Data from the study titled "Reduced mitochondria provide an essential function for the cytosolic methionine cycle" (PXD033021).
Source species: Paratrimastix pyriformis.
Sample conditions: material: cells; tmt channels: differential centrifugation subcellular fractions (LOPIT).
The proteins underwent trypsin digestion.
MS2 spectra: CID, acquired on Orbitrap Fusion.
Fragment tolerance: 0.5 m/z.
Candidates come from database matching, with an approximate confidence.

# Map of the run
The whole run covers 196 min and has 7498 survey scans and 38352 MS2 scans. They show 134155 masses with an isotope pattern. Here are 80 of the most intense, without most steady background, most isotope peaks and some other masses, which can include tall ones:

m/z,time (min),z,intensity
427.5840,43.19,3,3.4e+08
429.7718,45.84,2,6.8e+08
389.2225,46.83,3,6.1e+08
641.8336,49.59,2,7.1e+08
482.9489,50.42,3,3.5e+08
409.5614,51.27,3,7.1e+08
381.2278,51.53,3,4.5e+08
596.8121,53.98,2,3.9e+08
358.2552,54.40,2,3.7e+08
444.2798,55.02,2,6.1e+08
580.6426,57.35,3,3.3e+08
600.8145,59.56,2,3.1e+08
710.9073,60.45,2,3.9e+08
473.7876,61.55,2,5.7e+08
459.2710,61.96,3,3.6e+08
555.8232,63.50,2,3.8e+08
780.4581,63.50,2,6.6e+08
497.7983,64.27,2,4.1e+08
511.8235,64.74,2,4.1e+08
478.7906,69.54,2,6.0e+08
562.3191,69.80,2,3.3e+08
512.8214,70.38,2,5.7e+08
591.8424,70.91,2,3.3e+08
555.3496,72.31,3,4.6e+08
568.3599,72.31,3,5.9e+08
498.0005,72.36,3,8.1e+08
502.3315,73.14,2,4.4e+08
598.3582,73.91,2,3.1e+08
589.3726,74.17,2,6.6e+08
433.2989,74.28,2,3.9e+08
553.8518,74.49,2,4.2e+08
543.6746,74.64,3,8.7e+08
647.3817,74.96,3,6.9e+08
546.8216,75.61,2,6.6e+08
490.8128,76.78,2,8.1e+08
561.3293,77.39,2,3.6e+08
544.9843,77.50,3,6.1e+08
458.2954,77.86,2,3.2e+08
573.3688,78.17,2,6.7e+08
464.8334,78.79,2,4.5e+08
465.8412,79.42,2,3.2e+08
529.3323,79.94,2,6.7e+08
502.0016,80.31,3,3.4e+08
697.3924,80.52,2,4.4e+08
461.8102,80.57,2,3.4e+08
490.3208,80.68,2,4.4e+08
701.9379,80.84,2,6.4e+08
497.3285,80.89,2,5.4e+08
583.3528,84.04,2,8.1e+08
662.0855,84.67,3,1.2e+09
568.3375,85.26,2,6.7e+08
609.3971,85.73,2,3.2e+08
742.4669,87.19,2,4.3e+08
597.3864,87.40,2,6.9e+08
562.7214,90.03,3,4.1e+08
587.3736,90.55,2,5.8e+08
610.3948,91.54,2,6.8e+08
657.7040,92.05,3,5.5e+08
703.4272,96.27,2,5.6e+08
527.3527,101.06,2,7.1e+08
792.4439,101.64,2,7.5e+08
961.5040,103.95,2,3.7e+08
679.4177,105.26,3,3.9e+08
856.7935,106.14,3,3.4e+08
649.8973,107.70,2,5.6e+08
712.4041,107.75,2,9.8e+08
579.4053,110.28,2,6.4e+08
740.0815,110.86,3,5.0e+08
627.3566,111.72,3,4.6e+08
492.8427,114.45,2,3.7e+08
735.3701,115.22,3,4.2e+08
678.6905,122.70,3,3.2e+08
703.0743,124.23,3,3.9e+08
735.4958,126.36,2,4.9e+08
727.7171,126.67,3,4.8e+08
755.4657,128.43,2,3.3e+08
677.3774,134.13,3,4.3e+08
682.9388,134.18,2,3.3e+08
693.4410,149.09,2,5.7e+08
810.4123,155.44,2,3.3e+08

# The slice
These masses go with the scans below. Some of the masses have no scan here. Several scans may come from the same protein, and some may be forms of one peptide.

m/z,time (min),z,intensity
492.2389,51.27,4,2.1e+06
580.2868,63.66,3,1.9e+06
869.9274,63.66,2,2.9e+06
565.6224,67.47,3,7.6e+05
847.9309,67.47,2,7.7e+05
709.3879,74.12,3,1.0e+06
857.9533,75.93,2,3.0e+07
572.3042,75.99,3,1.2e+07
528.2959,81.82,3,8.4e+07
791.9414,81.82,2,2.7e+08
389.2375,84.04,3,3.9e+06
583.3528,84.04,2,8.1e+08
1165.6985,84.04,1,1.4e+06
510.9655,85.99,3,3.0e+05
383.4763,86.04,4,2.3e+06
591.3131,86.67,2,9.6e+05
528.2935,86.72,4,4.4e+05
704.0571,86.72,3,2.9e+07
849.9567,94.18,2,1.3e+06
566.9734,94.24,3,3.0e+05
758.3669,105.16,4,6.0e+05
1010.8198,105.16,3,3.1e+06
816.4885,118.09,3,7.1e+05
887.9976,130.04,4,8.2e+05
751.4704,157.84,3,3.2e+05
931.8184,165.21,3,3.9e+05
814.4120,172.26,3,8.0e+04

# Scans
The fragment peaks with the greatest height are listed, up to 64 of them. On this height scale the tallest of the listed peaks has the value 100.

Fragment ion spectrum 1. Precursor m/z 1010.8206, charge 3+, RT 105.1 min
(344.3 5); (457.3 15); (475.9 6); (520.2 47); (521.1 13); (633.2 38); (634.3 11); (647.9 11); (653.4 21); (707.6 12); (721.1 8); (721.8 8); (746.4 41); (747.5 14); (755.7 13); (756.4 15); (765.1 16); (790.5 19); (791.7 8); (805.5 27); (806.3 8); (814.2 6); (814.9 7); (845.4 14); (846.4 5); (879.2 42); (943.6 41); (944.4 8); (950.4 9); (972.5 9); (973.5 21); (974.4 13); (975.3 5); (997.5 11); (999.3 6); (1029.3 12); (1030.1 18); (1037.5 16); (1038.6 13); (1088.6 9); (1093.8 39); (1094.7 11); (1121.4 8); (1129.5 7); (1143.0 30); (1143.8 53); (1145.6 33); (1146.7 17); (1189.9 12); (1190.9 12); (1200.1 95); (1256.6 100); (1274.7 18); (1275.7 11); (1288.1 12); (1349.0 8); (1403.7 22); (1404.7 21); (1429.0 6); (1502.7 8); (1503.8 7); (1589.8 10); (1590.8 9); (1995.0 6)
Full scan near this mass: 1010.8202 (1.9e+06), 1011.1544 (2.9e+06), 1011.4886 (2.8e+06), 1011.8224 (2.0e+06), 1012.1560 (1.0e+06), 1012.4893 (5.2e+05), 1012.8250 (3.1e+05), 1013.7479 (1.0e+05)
Proposed sequence: [+229.1629]-NIPVHC[+57.0215]SPC[+57.0215]FSVEEGDQVIIGQC[+57.0215]R (0.99)
Fragment ions: 520.2 = y4, 633.2 = y5, 746.4 = y6, 845.4 = y7, 973.5 = y8, 1088.6 = y9, 1145.6 = y10, 1274.7 = y11, 1403.7 = y12, 1502.7 = y13, 1589.8 = y14, 997.5 = y17++, 1121.4 = y19++, 1189.9 = y20++, 1288.1 = y22++, 344.3 = b1, 457.3 = b2, 653.4 = b4, 790.5 = b5, 950.4 = b6, 475.9 = b6++, 1037.5 = b7, 647.9 = b9++, 721.8 = b10++, 765.1 = b11++, 814.9 = b12++, 879.2 = b13++, 943.6 = b14++, 1029.3 = b16++, 1093.8 = b17++, 1143.0 = b18++, 1349.0 = b22++, 1429.0 = b23++, 805.5 = b12-H2O++, 1256.6 = b20++ or y11-H2O, 521.1 = y4 M+1, 634.3 = y5 M+1, 747.5 = y6 M+1, 846.4 = y7 M+1, 974.4 = y8 M+1, 1038.6 = b7 M+1, 1146.7 = y10 M+1, 1275.7 = y11 M+1, 1404.7 = y12 M+1, 1503.8 = y13 M+1, 1590.8 = y14 M+1

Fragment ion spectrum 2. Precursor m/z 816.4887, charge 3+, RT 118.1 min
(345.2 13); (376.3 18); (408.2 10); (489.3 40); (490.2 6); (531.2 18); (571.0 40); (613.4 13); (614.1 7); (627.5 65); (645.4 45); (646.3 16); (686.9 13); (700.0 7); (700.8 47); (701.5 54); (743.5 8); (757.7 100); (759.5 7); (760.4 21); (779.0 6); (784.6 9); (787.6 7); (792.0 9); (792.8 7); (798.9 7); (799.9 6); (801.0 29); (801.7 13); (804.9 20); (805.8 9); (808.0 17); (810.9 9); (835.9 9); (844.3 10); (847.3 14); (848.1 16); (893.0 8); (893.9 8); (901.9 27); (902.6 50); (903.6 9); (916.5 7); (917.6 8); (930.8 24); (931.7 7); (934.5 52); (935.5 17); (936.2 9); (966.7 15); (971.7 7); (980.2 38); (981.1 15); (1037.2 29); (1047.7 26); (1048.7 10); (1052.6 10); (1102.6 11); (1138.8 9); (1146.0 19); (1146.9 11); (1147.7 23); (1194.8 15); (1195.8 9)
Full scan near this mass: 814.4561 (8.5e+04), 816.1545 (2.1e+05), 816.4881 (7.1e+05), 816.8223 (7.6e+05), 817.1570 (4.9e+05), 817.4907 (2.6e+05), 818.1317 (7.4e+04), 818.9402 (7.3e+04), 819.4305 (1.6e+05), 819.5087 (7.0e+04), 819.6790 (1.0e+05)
Proposed sequence: [+229.1629]-DLK[+229.1629]PNNLFISSDGVLK[+229.1629] (0.99)
Fragment ions: 376.3 = y1, 489.3 = y2, 645.4 = y4, 760.4 = y5, 934.5 = y7, 1047.7 = y8, 1194.8 = y9, 345.2 = b1, 408.2 = b3++, 571.0 = b6++, 700.8 = b8++, 757.7 = b9++, 801.0 = b10++, 901.9 = b12++, 930.8 = b13++, 980.2 = b14++, 743.5 = y5-NH3, 916.5 = y7-H2O, 917.6 = y7-NH3, 759.5 = y12-H2O++, 792.0 = b10-H2O++, 893.0 = b12-H2O++, 787.6 = a3, 627.5 = b7++ or y4-H2O, 490.2 = y2 M+1, 646.3 = y4 M+1, 935.5 = y7 M+1, 1048.7 = y8 M+1, 1195.8 = y9 M+1

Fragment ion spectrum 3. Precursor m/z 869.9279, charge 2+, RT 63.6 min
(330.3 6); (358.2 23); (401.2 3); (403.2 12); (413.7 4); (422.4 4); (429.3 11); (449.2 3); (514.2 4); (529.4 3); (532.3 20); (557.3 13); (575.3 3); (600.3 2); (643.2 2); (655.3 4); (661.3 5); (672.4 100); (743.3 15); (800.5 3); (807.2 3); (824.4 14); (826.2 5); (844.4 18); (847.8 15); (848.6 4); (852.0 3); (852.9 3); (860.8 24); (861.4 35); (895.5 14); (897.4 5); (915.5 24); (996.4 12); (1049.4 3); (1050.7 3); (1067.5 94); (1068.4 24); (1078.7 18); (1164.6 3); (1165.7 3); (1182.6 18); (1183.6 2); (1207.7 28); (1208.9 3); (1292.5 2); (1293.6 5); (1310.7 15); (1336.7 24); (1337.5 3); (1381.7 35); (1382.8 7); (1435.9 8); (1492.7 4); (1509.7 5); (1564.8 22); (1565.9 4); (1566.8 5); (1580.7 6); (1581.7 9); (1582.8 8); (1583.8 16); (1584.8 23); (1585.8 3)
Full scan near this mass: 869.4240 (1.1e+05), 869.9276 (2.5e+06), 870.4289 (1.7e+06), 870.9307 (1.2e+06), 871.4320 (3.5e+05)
Proposed sequence: [+229.1629]-QAQDATAYEQ[+0.9840]VER (0.99)
Fragment ions: 403.2 = y3, 532.3 = y4, 661.3 = y5, 824.4 = y6, 895.5 = y7, 996.4 = y8, 1067.5 = y9, 1182.6 = y10, 1310.7 = y11, 1381.7 = y12, 358.2 = b1, 429.3 = b2, 557.3 = b3, 672.4 = b4, 743.3 = b5, 844.4 = b6, 915.5 = b7, 1078.7 = b8, 1207.7 = b9, 1336.7 = b10, 1564.8 = b12, 514.2 = y4-H2O, 1164.6 = y10-H2O, 1293.6 = y11-NH3, 655.3 = b4-NH3, 330.3 = a1, 401.2 = a2, 529.4 = a3, 860.8 = prec-H2O++, 1068.4 = y9 M+1, 1165.7 = y10-H2O M+1, 1183.6 = y10 M+1, 1337.5 = b10 M+1, 1382.8 = y12 M+1, 1565.9 = b12 M+1

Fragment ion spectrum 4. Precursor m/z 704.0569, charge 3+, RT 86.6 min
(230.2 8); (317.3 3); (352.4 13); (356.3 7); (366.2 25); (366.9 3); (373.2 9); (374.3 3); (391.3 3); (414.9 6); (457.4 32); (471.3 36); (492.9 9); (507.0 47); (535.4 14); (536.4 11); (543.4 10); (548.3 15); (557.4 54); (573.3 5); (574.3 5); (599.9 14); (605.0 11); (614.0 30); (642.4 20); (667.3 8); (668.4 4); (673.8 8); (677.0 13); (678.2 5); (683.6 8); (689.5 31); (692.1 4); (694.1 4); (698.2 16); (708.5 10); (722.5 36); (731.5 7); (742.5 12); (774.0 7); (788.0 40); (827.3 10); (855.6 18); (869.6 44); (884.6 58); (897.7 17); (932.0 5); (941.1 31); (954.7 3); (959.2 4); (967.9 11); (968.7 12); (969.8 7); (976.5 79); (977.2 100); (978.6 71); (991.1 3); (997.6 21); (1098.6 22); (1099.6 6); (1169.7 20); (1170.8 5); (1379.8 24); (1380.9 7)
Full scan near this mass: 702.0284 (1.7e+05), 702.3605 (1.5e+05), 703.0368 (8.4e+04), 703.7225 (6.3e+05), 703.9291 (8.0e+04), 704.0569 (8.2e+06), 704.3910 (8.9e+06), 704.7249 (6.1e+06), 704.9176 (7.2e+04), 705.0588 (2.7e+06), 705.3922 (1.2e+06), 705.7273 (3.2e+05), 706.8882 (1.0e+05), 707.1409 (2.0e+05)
Proposed sequence: [+229.1629]-SGK[+229.1629]PIATIGC[+57.0215]MYPTR (0.99)
Fragment ions: 373.2 = y3, 536.4 = y4, 667.3 = y5, 827.3 = y6, 884.6 = y7, 997.6 = y8, 1098.6 = y9, 1169.7 = y10, 1379.8 = y12, 897.7 = y14++, 317.3 = b1, 374.3 = b2, 731.5 = b3, 471.3 = b5++, 507.0 = b6++, 557.4 = b7++, 614.0 = b8++, 722.5 = b10++, 788.0 = b11++, 968.7 = b14++, 605.0 = b8-H2O++, 698.2 = prec-H2O+++, 668.4 = y5 M+1, 1099.6 = y9 M+1, 1170.8 = y10 M+1, 1380.9 = y12 M+1

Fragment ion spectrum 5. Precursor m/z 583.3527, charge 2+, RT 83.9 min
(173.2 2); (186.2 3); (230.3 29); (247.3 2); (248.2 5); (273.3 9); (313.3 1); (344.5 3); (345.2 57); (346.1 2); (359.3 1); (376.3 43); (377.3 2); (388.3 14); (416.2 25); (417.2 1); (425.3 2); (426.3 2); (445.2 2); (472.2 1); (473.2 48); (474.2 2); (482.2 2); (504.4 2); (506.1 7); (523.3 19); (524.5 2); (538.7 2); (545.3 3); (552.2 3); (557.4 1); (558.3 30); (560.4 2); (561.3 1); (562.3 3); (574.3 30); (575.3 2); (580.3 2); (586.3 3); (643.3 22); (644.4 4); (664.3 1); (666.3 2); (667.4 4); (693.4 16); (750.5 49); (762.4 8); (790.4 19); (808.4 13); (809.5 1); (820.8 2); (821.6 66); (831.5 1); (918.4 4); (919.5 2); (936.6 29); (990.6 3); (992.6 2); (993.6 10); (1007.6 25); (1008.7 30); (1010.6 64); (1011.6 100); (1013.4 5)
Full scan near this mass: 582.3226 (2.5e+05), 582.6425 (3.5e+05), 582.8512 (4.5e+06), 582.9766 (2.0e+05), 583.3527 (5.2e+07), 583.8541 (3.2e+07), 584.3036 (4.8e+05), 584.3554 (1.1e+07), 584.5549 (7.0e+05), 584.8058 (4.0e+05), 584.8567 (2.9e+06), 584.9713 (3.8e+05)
Proposed sequence: [+229.1629]-DAGLGFK[+229.1629] (0.99)
Fragment ions: 376.3 = y1, 523.3 = y2, 580.3 = y3, 693.4 = y4, 750.5 = y5, 821.6 = y6, 345.2 = b1, 416.2 = b2, 473.2 = b3, 586.3 = b4, 643.3 = b5, 790.4 = b6, 562.3 = y3-H2O, 388.3 = a2, 762.4 = a6, 574.3 = prec-H2O++, 377.3 = y1 M+1, 417.2 = b2 M+1, 474.2 = b3 M+1, 644.4 = b5 M+1

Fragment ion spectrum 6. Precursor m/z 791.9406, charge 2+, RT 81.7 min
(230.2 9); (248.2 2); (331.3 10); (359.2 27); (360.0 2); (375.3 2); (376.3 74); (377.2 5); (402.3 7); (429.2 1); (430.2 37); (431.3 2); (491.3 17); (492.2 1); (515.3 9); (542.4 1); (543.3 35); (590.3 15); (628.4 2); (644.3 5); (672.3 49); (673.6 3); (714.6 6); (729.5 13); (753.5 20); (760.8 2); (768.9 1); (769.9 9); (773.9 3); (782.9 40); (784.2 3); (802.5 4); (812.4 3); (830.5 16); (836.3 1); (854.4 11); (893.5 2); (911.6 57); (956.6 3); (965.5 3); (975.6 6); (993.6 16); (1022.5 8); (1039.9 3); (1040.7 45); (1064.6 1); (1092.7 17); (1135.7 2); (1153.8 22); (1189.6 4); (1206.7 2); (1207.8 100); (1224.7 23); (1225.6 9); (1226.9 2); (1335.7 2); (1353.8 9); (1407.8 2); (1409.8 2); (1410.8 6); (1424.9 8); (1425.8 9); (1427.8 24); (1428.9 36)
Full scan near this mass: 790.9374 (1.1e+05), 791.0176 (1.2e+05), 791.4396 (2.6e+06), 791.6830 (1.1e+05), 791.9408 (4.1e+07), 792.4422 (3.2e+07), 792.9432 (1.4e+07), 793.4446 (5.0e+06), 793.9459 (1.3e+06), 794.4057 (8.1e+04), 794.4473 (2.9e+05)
Proposed sequence: [+229.1629]-EAIEGTYVDK[+229.1629] (0.99)
Fragment ions: 376.3 = y1, 491.3 = y2, 590.3 = y3, 753.5 = y4, 854.4 = y5, 911.6 = y6, 1040.7 = y7, 1153.8 = y8, 1224.7 = y9, 359.2 = b1, 430.2 = b2, 543.3 = b3, 672.3 = b4, 729.5 = b5, 830.5 = b6, 993.6 = b7, 1092.7 = b8, 1207.8 = b9, 893.5 = y6-H2O, 1022.5 = y7-H2O, 1135.7 = y8-H2O, 1206.7 = y9-H2O, 812.4 = b6-H2O, 975.6 = b7-H2O, 1189.6 = b9-H2O, 331.3 = a1, 402.3 = a2, 515.3 = a3, 644.3 = a4, 802.5 = a6, 965.5 = a7, 782.9 = prec-H2O++, 360.0 = b1 M+1, 377.2 = y1 M+1, 431.3 = b2 M+1, 492.2 = y2 M+1, 1225.6 = y9 M+1

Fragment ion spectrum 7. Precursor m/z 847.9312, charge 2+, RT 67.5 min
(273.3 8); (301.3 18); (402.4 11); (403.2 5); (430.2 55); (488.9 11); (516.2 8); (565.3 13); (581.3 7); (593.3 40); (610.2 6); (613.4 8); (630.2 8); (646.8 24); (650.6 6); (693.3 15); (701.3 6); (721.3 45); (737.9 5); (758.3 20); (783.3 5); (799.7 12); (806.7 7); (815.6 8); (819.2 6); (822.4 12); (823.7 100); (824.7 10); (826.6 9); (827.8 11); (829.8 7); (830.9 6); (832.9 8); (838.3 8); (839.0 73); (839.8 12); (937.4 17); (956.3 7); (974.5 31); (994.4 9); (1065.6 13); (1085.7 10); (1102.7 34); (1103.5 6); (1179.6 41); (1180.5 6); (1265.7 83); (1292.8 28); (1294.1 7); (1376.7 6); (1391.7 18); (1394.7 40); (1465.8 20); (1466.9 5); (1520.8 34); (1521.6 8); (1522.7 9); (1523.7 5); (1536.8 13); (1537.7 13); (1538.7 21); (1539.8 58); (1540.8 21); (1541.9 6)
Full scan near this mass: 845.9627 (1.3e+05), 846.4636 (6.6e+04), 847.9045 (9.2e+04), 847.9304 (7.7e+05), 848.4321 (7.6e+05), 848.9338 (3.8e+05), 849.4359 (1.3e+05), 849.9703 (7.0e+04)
Proposed sequence: [+229.1629]-AEYQESGANIVER (0.99)
Fragment ions: 516.2 = y4, 630.2 = y5, 701.3 = y6, 758.3 = y7, 974.5 = y9, 1102.7 = y10, 1265.7 = y11, 1394.7 = y12, 301.3 = b1, 430.2 = b2, 593.3 = b3, 721.3 = b4, 937.4 = b6, 994.4 = b7, 1065.6 = b8, 1179.6 = b9, 1292.8 = b10, 1391.7 = b11, 1520.8 = b12, 613.4 = y5-NH3, 1376.7 = y12-H2O, 273.3 = a1, 402.4 = a2, 565.3 = a3, 693.3 = a4, 822.4 = a5, 839.0 = prec-H2O++, 1103.5 = y10 M+1, 1180.5 = b9 M+1, 1521.6 = b12 M+1

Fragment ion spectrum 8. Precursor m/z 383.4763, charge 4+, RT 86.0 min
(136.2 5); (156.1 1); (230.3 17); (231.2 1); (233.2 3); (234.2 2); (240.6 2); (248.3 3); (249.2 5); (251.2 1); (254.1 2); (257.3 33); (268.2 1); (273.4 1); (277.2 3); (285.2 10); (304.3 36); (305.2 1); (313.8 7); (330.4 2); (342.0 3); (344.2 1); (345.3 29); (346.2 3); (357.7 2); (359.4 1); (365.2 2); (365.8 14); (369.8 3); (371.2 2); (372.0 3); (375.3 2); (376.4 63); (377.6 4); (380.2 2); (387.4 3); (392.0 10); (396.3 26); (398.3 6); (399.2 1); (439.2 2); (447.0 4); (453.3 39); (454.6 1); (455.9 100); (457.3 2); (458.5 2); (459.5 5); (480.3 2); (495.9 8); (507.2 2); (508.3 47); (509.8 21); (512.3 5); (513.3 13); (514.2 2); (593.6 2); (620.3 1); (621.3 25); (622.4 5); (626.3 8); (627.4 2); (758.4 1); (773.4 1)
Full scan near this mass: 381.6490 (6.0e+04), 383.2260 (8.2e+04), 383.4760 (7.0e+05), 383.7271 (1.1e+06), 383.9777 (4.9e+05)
Proposed sequence: [+229.1629]-DYLHFIHK[+229.1629] (0.99)
Fragment ions: 376.4 = y1, 513.3 = y2, 257.3 = y2++, 626.3 = y3, 313.8 = y3++, 387.4 = y4++, 455.9 = y5++, 304.3 = y5+++, 512.3 = y6++, 396.3 = y7+++, 345.3 = b1, 508.3 = b2, 621.3 = b3, 453.3 = b5++, 509.8 = b6++, 480.3 = a2, 136.2 = imm. Y, 377.6 = y1 M+1, 514.2 = y2 M+1, 622.4 = b3 M+1, 627.4 = y3 M+1

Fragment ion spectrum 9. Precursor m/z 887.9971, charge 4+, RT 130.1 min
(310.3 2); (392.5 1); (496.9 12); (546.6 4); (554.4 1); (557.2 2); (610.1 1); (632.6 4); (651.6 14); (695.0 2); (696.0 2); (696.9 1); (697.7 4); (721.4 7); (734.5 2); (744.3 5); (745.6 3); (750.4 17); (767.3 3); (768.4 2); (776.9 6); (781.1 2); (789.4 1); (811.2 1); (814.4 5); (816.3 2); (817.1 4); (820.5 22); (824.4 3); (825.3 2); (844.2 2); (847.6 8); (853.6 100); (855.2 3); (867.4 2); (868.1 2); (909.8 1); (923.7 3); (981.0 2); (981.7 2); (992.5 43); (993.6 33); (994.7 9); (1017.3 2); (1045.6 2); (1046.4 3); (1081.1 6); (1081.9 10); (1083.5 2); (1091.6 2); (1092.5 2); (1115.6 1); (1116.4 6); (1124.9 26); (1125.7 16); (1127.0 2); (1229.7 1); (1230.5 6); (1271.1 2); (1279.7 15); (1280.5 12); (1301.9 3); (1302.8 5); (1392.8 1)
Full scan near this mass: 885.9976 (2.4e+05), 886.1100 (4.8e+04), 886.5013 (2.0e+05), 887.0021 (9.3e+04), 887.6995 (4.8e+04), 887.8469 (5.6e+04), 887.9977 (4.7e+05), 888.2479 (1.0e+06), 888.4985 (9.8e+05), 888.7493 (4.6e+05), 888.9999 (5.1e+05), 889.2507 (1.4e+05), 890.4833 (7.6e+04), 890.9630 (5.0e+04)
Proposed sequence: [+229.1629]-AAVLAGAQPVRPEAATLDEASPLVPAGPLGPVER (0.98)
Fragment ions: 767.3 = y7, 824.4 = y8, 992.5 = y10, 496.9 = y10++, 546.6 = y11++, 1301.9 = y13, 651.6 = y13++, 695.0 = y14++, 632.6 = b11++, 745.6 = b13++, 781.1 = b14++, 923.7 = b17++, 1081.1 = b20++, 1124.9 = b21++, 1279.7 = b24++, 750.4 = y7-NH3, 993.6 = y10 M+1

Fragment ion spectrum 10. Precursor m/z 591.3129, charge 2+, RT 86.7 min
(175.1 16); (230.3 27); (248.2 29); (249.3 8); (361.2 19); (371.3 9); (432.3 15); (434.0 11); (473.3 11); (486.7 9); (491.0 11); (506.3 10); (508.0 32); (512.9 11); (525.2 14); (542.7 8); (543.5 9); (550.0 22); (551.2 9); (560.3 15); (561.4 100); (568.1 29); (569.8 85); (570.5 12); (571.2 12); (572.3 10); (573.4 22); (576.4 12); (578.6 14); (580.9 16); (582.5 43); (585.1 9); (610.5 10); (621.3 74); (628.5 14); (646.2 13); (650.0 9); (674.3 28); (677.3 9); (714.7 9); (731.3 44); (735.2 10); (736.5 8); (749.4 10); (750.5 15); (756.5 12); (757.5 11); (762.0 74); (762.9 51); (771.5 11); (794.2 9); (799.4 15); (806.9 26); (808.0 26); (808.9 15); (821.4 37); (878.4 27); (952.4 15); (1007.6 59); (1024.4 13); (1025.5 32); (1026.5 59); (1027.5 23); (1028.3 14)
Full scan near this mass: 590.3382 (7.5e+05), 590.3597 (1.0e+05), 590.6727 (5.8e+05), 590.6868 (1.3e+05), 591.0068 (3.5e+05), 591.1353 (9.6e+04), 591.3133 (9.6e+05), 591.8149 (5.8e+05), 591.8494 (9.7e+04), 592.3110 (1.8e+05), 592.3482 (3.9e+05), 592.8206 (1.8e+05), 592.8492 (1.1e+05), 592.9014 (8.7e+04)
Proposed sequence: [+229.1629]-MAEIGFER (0.99)
Fragment ions: 175.1 = y1, 621.3 = y5, 750.5 = y6, 821.4 = y7, 361.2 = b1, 432.3 = b2, 561.4 = b3, 674.3 = b4, 731.3 = b5, 878.4 = b6, 582.5 = prec-H2O++

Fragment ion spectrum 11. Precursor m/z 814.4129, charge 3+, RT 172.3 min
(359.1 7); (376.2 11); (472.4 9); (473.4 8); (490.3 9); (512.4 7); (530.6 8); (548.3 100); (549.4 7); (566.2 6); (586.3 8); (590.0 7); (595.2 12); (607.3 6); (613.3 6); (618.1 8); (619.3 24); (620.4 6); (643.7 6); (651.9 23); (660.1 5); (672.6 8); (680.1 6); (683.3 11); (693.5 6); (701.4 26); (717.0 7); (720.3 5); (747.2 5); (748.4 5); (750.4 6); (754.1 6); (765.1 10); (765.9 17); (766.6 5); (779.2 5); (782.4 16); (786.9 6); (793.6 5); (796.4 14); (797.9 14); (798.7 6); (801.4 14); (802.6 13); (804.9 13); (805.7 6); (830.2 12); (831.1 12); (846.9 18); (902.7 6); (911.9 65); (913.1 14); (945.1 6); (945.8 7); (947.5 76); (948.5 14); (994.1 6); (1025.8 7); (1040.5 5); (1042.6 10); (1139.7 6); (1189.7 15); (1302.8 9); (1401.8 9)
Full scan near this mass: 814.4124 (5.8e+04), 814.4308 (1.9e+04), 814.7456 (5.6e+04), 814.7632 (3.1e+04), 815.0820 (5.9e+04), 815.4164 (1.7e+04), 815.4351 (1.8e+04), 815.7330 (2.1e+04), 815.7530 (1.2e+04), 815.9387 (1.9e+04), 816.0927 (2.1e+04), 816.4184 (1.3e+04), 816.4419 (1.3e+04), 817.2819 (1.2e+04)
Proposed sequence: [+229.1629]-NFVDGNLAEIVEEYAPEFR (0.90)
Fragment ions: 548.3 = y4, 619.3 = y5, 782.4 = y6, 1189.7 = b9, 595.2 = b9++, 1302.8 = b10, 651.9 = b10++, 1401.8 = b11, 701.4 = b11++, 765.9 = b12++, 911.9 = b14++, 947.5 = b15++, 1042.6 = b8-H2O, 586.3 = b9-H2O++, 549.4 = y4 M+1, 620.4 = y5 M+1

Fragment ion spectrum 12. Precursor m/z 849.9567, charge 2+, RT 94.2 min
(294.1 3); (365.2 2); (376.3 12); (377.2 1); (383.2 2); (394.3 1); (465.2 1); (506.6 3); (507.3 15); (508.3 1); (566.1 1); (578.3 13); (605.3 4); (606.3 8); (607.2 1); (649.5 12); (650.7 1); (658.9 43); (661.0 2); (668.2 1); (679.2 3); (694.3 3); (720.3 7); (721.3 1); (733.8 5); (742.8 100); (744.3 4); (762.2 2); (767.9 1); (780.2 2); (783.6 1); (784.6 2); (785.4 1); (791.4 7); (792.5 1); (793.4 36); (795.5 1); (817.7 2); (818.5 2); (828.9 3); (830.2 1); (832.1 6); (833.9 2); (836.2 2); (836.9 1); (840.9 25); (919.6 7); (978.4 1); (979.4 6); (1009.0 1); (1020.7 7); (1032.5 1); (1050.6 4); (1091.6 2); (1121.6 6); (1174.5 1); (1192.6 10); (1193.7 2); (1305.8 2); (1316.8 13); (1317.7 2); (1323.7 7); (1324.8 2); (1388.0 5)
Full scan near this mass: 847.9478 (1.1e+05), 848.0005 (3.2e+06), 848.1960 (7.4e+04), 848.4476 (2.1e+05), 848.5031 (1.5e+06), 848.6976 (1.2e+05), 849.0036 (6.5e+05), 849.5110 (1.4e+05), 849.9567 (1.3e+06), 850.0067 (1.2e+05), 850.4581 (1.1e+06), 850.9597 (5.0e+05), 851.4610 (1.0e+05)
Proposed sequence: [+42.0106]-ATPAPQATQAAAAMK[+229.1629] (0.99)
Fragment ions: 376.3 = y1, 507.3 = y2, 578.3 = y3, 649.5 = y4, 720.3 = y5, 791.4 = y6, 919.6 = y7, 1020.7 = y8, 1091.6 = y9, 1316.8 = y11, 658.9 = y11++, 742.8 = y13++, 793.4 = y14++, 383.2 = b4, 679.2 = b7, 979.4 = b10, 1050.6 = b11, 1121.6 = b12, 1192.6 = b13, 1323.7 = b14, 784.6 = y14-H2O++, 294.1 = b3-H2O, 365.2 = b4-H2O, 1305.8 = b14-H2O, 840.9 = prec-H2O++, 377.2 = y1 M+1, 508.3 = y2 M+1, 721.3 = y5 M+1, 792.5 = y6 M+1, 1193.7 = b13 M+1, 1317.7 = y11 M+1, 1324.8 = b14 M+1

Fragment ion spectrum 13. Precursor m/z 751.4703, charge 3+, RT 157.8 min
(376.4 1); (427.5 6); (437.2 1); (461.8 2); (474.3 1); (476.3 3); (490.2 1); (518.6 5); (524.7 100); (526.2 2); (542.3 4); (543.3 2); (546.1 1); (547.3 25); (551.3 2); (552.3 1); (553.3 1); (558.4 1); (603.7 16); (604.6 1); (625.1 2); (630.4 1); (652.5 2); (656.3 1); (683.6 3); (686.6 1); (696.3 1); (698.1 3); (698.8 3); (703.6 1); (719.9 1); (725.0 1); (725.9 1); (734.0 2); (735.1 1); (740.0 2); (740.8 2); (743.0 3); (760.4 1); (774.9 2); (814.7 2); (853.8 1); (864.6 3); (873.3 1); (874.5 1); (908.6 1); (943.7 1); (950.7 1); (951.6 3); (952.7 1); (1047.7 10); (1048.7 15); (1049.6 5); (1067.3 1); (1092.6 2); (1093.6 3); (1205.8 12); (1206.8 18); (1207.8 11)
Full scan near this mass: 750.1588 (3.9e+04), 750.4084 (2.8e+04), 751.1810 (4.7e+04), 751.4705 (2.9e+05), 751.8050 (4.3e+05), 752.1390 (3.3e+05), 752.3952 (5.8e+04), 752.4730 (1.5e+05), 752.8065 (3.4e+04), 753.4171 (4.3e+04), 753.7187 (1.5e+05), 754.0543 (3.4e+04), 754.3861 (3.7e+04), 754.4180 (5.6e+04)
Proposed sequence: [+229.1629]-AGLAPPWLGLPPPPAVIK[+229.1629] (0.85); other (0.15)
Fragment ions: 427.5 = y6++, 1047.7 = y8, 524.7 = y8++, 542.3 = b4, 547.3 = b9++, 1205.8 = b10, 603.7 = b10++

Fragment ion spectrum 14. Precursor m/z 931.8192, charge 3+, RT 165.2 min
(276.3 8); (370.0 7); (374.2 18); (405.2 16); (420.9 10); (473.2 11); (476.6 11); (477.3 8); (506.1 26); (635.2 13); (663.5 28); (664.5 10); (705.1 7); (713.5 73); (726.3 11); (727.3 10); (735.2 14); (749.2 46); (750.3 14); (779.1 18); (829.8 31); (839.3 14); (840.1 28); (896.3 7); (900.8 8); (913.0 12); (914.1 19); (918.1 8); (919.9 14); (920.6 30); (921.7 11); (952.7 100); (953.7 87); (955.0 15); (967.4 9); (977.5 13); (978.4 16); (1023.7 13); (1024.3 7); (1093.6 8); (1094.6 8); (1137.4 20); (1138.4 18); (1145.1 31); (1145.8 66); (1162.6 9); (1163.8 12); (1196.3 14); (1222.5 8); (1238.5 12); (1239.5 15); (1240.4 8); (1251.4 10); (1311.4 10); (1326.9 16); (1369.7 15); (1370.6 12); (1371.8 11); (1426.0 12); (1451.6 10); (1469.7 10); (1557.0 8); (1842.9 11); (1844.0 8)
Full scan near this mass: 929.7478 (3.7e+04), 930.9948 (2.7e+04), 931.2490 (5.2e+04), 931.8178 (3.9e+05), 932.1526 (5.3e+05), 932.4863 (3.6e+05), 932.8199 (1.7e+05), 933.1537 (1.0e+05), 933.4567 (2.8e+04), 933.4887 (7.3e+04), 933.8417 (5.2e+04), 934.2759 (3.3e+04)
Proposed sequence: [+229.1629]-LAGPSAIIPLYVMTC[+57.0215]DLNETETR (0.99)
Fragment ions: 276.3 = y2, 405.2 = y3, 506.1 = y4, 635.2 = y5, 749.2 = y6, 977.5 = y8, 1137.4 = y9, 1238.5 = y10, 1369.7 = y11, 735.2 = y12++, 978.4 = y16++, 839.3 = b7, 952.7 = b8, 1162.6 = b10, 663.5 = b11++, 1145.1 = b19++, 1451.6 = y12-NH3, 750.3 = y6 M+1, 1138.4 = y9 M+1, 1370.6 = y11 M+1

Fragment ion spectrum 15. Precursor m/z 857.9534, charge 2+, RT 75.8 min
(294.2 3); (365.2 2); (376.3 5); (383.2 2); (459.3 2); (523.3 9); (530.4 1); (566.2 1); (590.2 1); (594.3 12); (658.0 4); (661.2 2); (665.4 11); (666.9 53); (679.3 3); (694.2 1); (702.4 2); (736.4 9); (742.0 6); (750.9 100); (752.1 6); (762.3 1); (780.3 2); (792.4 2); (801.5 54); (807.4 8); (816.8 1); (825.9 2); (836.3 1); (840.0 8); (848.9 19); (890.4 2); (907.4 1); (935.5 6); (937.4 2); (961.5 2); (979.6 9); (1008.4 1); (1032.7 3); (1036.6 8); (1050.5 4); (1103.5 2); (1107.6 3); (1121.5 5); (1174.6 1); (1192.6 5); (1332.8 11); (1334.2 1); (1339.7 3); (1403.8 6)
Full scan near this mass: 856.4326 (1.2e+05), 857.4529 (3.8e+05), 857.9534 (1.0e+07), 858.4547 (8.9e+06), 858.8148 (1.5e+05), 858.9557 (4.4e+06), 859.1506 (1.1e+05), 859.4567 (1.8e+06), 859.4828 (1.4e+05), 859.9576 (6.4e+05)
Against scan 12, the neutral mass is about 15.99 Da heavier. Recurring here: that scan's b4, b7, b10, b11, b12, b13 and y1. Shifted by that mass: scan 12's b14 to 1339.7, y2 to 523.3, y3 to 594.3, y4 to 665.4, y5 to 736.4.
Proposed sequence: [+42.0106]-ATPAPQATQAAAAM[+15.9949]K[+229.1629] (0.99)
Fragment ions: 376.3 = y1, 523.3 = y2, 594.3 = y3, 665.4 = y4, 736.4 = y5, 807.4 = y6, 935.5 = y7, 1036.6 = y8, 1107.6 = y9, 1332.8 = y11, 666.9 = y11++, 1403.8 = y12, 750.9 = y13++, 801.5 = y14++, 383.2 = b4, 679.3 = b7, 780.3 = b8, 979.6 = b10, 1050.5 = b11, 1121.5 = b12, 1192.6 = b13, 1339.7 = b14, 658.0 = y11-H2O++, 742.0 = y13-H2O++, 792.4 = y14-H2O++, 294.2 = b3-H2O, 365.2 = b4-H2O, 890.4 = b9-H2O, 961.5 = b10-H2O, 1032.7 = b11-H2O, 1174.6 = b13-H2O, 848.9 = prec-H2O++

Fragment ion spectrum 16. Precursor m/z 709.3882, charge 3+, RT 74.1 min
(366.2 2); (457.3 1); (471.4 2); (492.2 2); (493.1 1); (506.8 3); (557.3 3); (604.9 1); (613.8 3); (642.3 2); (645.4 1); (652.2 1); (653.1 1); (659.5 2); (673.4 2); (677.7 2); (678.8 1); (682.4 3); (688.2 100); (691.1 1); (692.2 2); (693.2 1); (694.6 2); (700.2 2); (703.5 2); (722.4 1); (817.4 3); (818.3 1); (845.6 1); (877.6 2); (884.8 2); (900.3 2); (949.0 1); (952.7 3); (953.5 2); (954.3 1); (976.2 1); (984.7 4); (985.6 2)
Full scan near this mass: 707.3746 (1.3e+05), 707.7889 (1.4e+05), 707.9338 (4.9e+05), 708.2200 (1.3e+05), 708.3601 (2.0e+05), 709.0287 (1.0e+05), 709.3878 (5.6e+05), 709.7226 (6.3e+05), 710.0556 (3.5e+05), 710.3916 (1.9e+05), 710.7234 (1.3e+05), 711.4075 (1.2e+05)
Relative to scan 4, the neutral mass is about 15.99 Da heavier. The peaks in common include scan 4's b6++, b7++ and b8++.
Proposed sequence: [+229.1629]-SGK[+229.1629]PIATIGC[+57.0215]M[+15.9949]YPTR (0.90)
Fragment ions: 506.8 = b6++, 557.3 = b7++, 613.8 = b8++, 984.7 = a6

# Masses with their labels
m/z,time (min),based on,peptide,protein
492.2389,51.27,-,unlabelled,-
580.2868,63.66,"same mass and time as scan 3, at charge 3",[+229.1629]-QAQDATAYEQ[+0.9840]VER,40S ribosomal protein S11 (A0ABQ8UUB4)
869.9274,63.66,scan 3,[+229.1629]-QAQDATAYEQ[+0.9840]VER,40S ribosomal protein S11 (A0ABQ8UUB4)
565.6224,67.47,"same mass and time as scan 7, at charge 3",[+229.1629]-AEYQESGANIVER,Actin-related protein 4 - ARP4 (A0ABQ8UG80)
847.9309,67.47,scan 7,[+229.1629]-AEYQESGANIVER,Actin-related protein 4 - ARP4 (A0ABQ8UG80)
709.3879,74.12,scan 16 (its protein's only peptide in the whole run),[+229.1629]-SGK[+229.1629]PIATIGC[+57.0215]M[+15.9949]YPTR,Uncharacterized protein (A0ABQ8UK53) (rests on one peptide)
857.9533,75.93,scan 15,[+42.0106]-ATPAPQATQAAAAM[+15.9949]K[+229.1629],40S ribosomal protein S11 (A0ABQ8UUB4)
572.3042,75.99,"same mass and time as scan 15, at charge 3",[+42.0106]-ATPAPQATQAAAAM[+15.9949]K[+229.1629],40S ribosomal protein S11 (A0ABQ8UUB4)
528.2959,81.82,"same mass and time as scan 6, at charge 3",[+229.1629]-EAIEGTYVDK[+229.1629],40S ribosomal protein S11 (A0ABQ8UUB4)
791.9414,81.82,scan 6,[+229.1629]-EAIEGTYVDK[+229.1629],40S ribosomal protein S11 (A0ABQ8UUB4)
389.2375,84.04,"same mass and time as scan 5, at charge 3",[+229.1629]-DAGLGFK[+229.1629],40S ribosomal protein S11 (A0ABQ8UUB4)
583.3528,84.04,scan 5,[+229.1629]-DAGLGFK[+229.1629],40S ribosomal protein S11 (A0ABQ8UUB4)
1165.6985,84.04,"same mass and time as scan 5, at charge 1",[+229.1629]-DAGLGFK[+229.1629],40S ribosomal protein S11 (A0ABQ8UUB4)
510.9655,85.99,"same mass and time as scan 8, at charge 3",[+229.1629]-DYLHFIHK[+229.1629],40S ribosomal protein S11 (A0ABQ8UUB4)
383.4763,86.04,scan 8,[+229.1629]-DYLHFIHK[+229.1629],40S ribosomal protein S11 (A0ABQ8UUB4)
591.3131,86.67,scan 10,[+229.1629]-MAEIGFER,Actin-related protein 4 - ARP4 (A0ABQ8UG80)
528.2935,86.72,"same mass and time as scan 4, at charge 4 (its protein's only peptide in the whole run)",[+229.1629]-SGK[+229.1629]PIATIGC[+57.0215]MYPTR,Uncharacterized protein (A0ABQ8UK53) (rests on one peptide)
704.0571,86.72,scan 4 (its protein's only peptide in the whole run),[+229.1629]-SGK[+229.1629]PIATIGC[+57.0215]MYPTR,Uncharacterized protein (A0ABQ8UK53) (rests on one peptide)
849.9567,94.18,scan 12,[+42.0106]-ATPAPQATQAAAAMK[+229.1629],40S ribosomal protein S11 (A0ABQ8UUB4)
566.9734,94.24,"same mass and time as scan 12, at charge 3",[+42.0106]-ATPAPQATQAAAAMK[+229.1629],40S ribosomal protein S11 (A0ABQ8UUB4)
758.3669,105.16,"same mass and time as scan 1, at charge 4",[+229.1629]-NIPVHC[+57.0215]SPC[+57.0215]FSVEEGDQVIIGQC[+57.0215]R,40S ribosomal protein S11 (A0ABQ8UUB4)
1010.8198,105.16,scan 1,[+229.1629]-NIPVHC[+57.0215]SPC[+57.0215]FSVEEGDQVIIGQC[+57.0215]R,40S ribosomal protein S11 (A0ABQ8UUB4)
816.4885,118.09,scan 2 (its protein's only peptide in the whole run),[+229.1629]-DLK[+229.1629]PNNLFISSDGVLK[+229.1629],[RNA-polymerase]-subunit kinase (A0ABQ8UUD1) (rests on one peptide)
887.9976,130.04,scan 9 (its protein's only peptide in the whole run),[+229.1629]-AAVLAGAQPVRPEAATLDEASPLVPAGPLGPVER,Transmembrane amino acid transporter (A0ABQ8UIP5) (rests on one peptide)
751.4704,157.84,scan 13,[+229.1629]-AGLAPPWLGLPPPPAVIK[+229.1629],histone acetyltransferase (A0ABQ8UGN5)
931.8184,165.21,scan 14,[+229.1629]-LAGPSAIIPLYVMTC[+57.0215]DLNETETR,histone acetyltransferase (A0ABQ8UGN5)
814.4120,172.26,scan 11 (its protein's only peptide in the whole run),[+229.1629]-NFVDGNLAEIVEEYAPEFR,Mod5 protein sorting/negative effector of RNA Pol III synthesis (A0ABQ8U9D3) (rests on one peptide)

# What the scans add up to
- Scans 1, 3, 5, 6, 8, 12 and 15: 6 peptides of 40S ribosomal protein S11 (PAPYR_2802, A0ABQ8UUB4). These scans cover residues 2-29, 59-65, 69-78, 111-118 and 128-151 of its 177 residues.
- Scans 7 and 10: 2 peptides of Actin-related protein 4 - ARP4 (PAPYR_6101, A0ABQ8UG80). These scans cover residues 160-167 and 560-572 of its 575 residues.
- Scans 13 and 14: 2 peptides of histone acetyltransferase (PAPYR_7784, A0ABQ8UGN5). These scans cover residues 120-142 and 1379-1396 of its 1547 residues.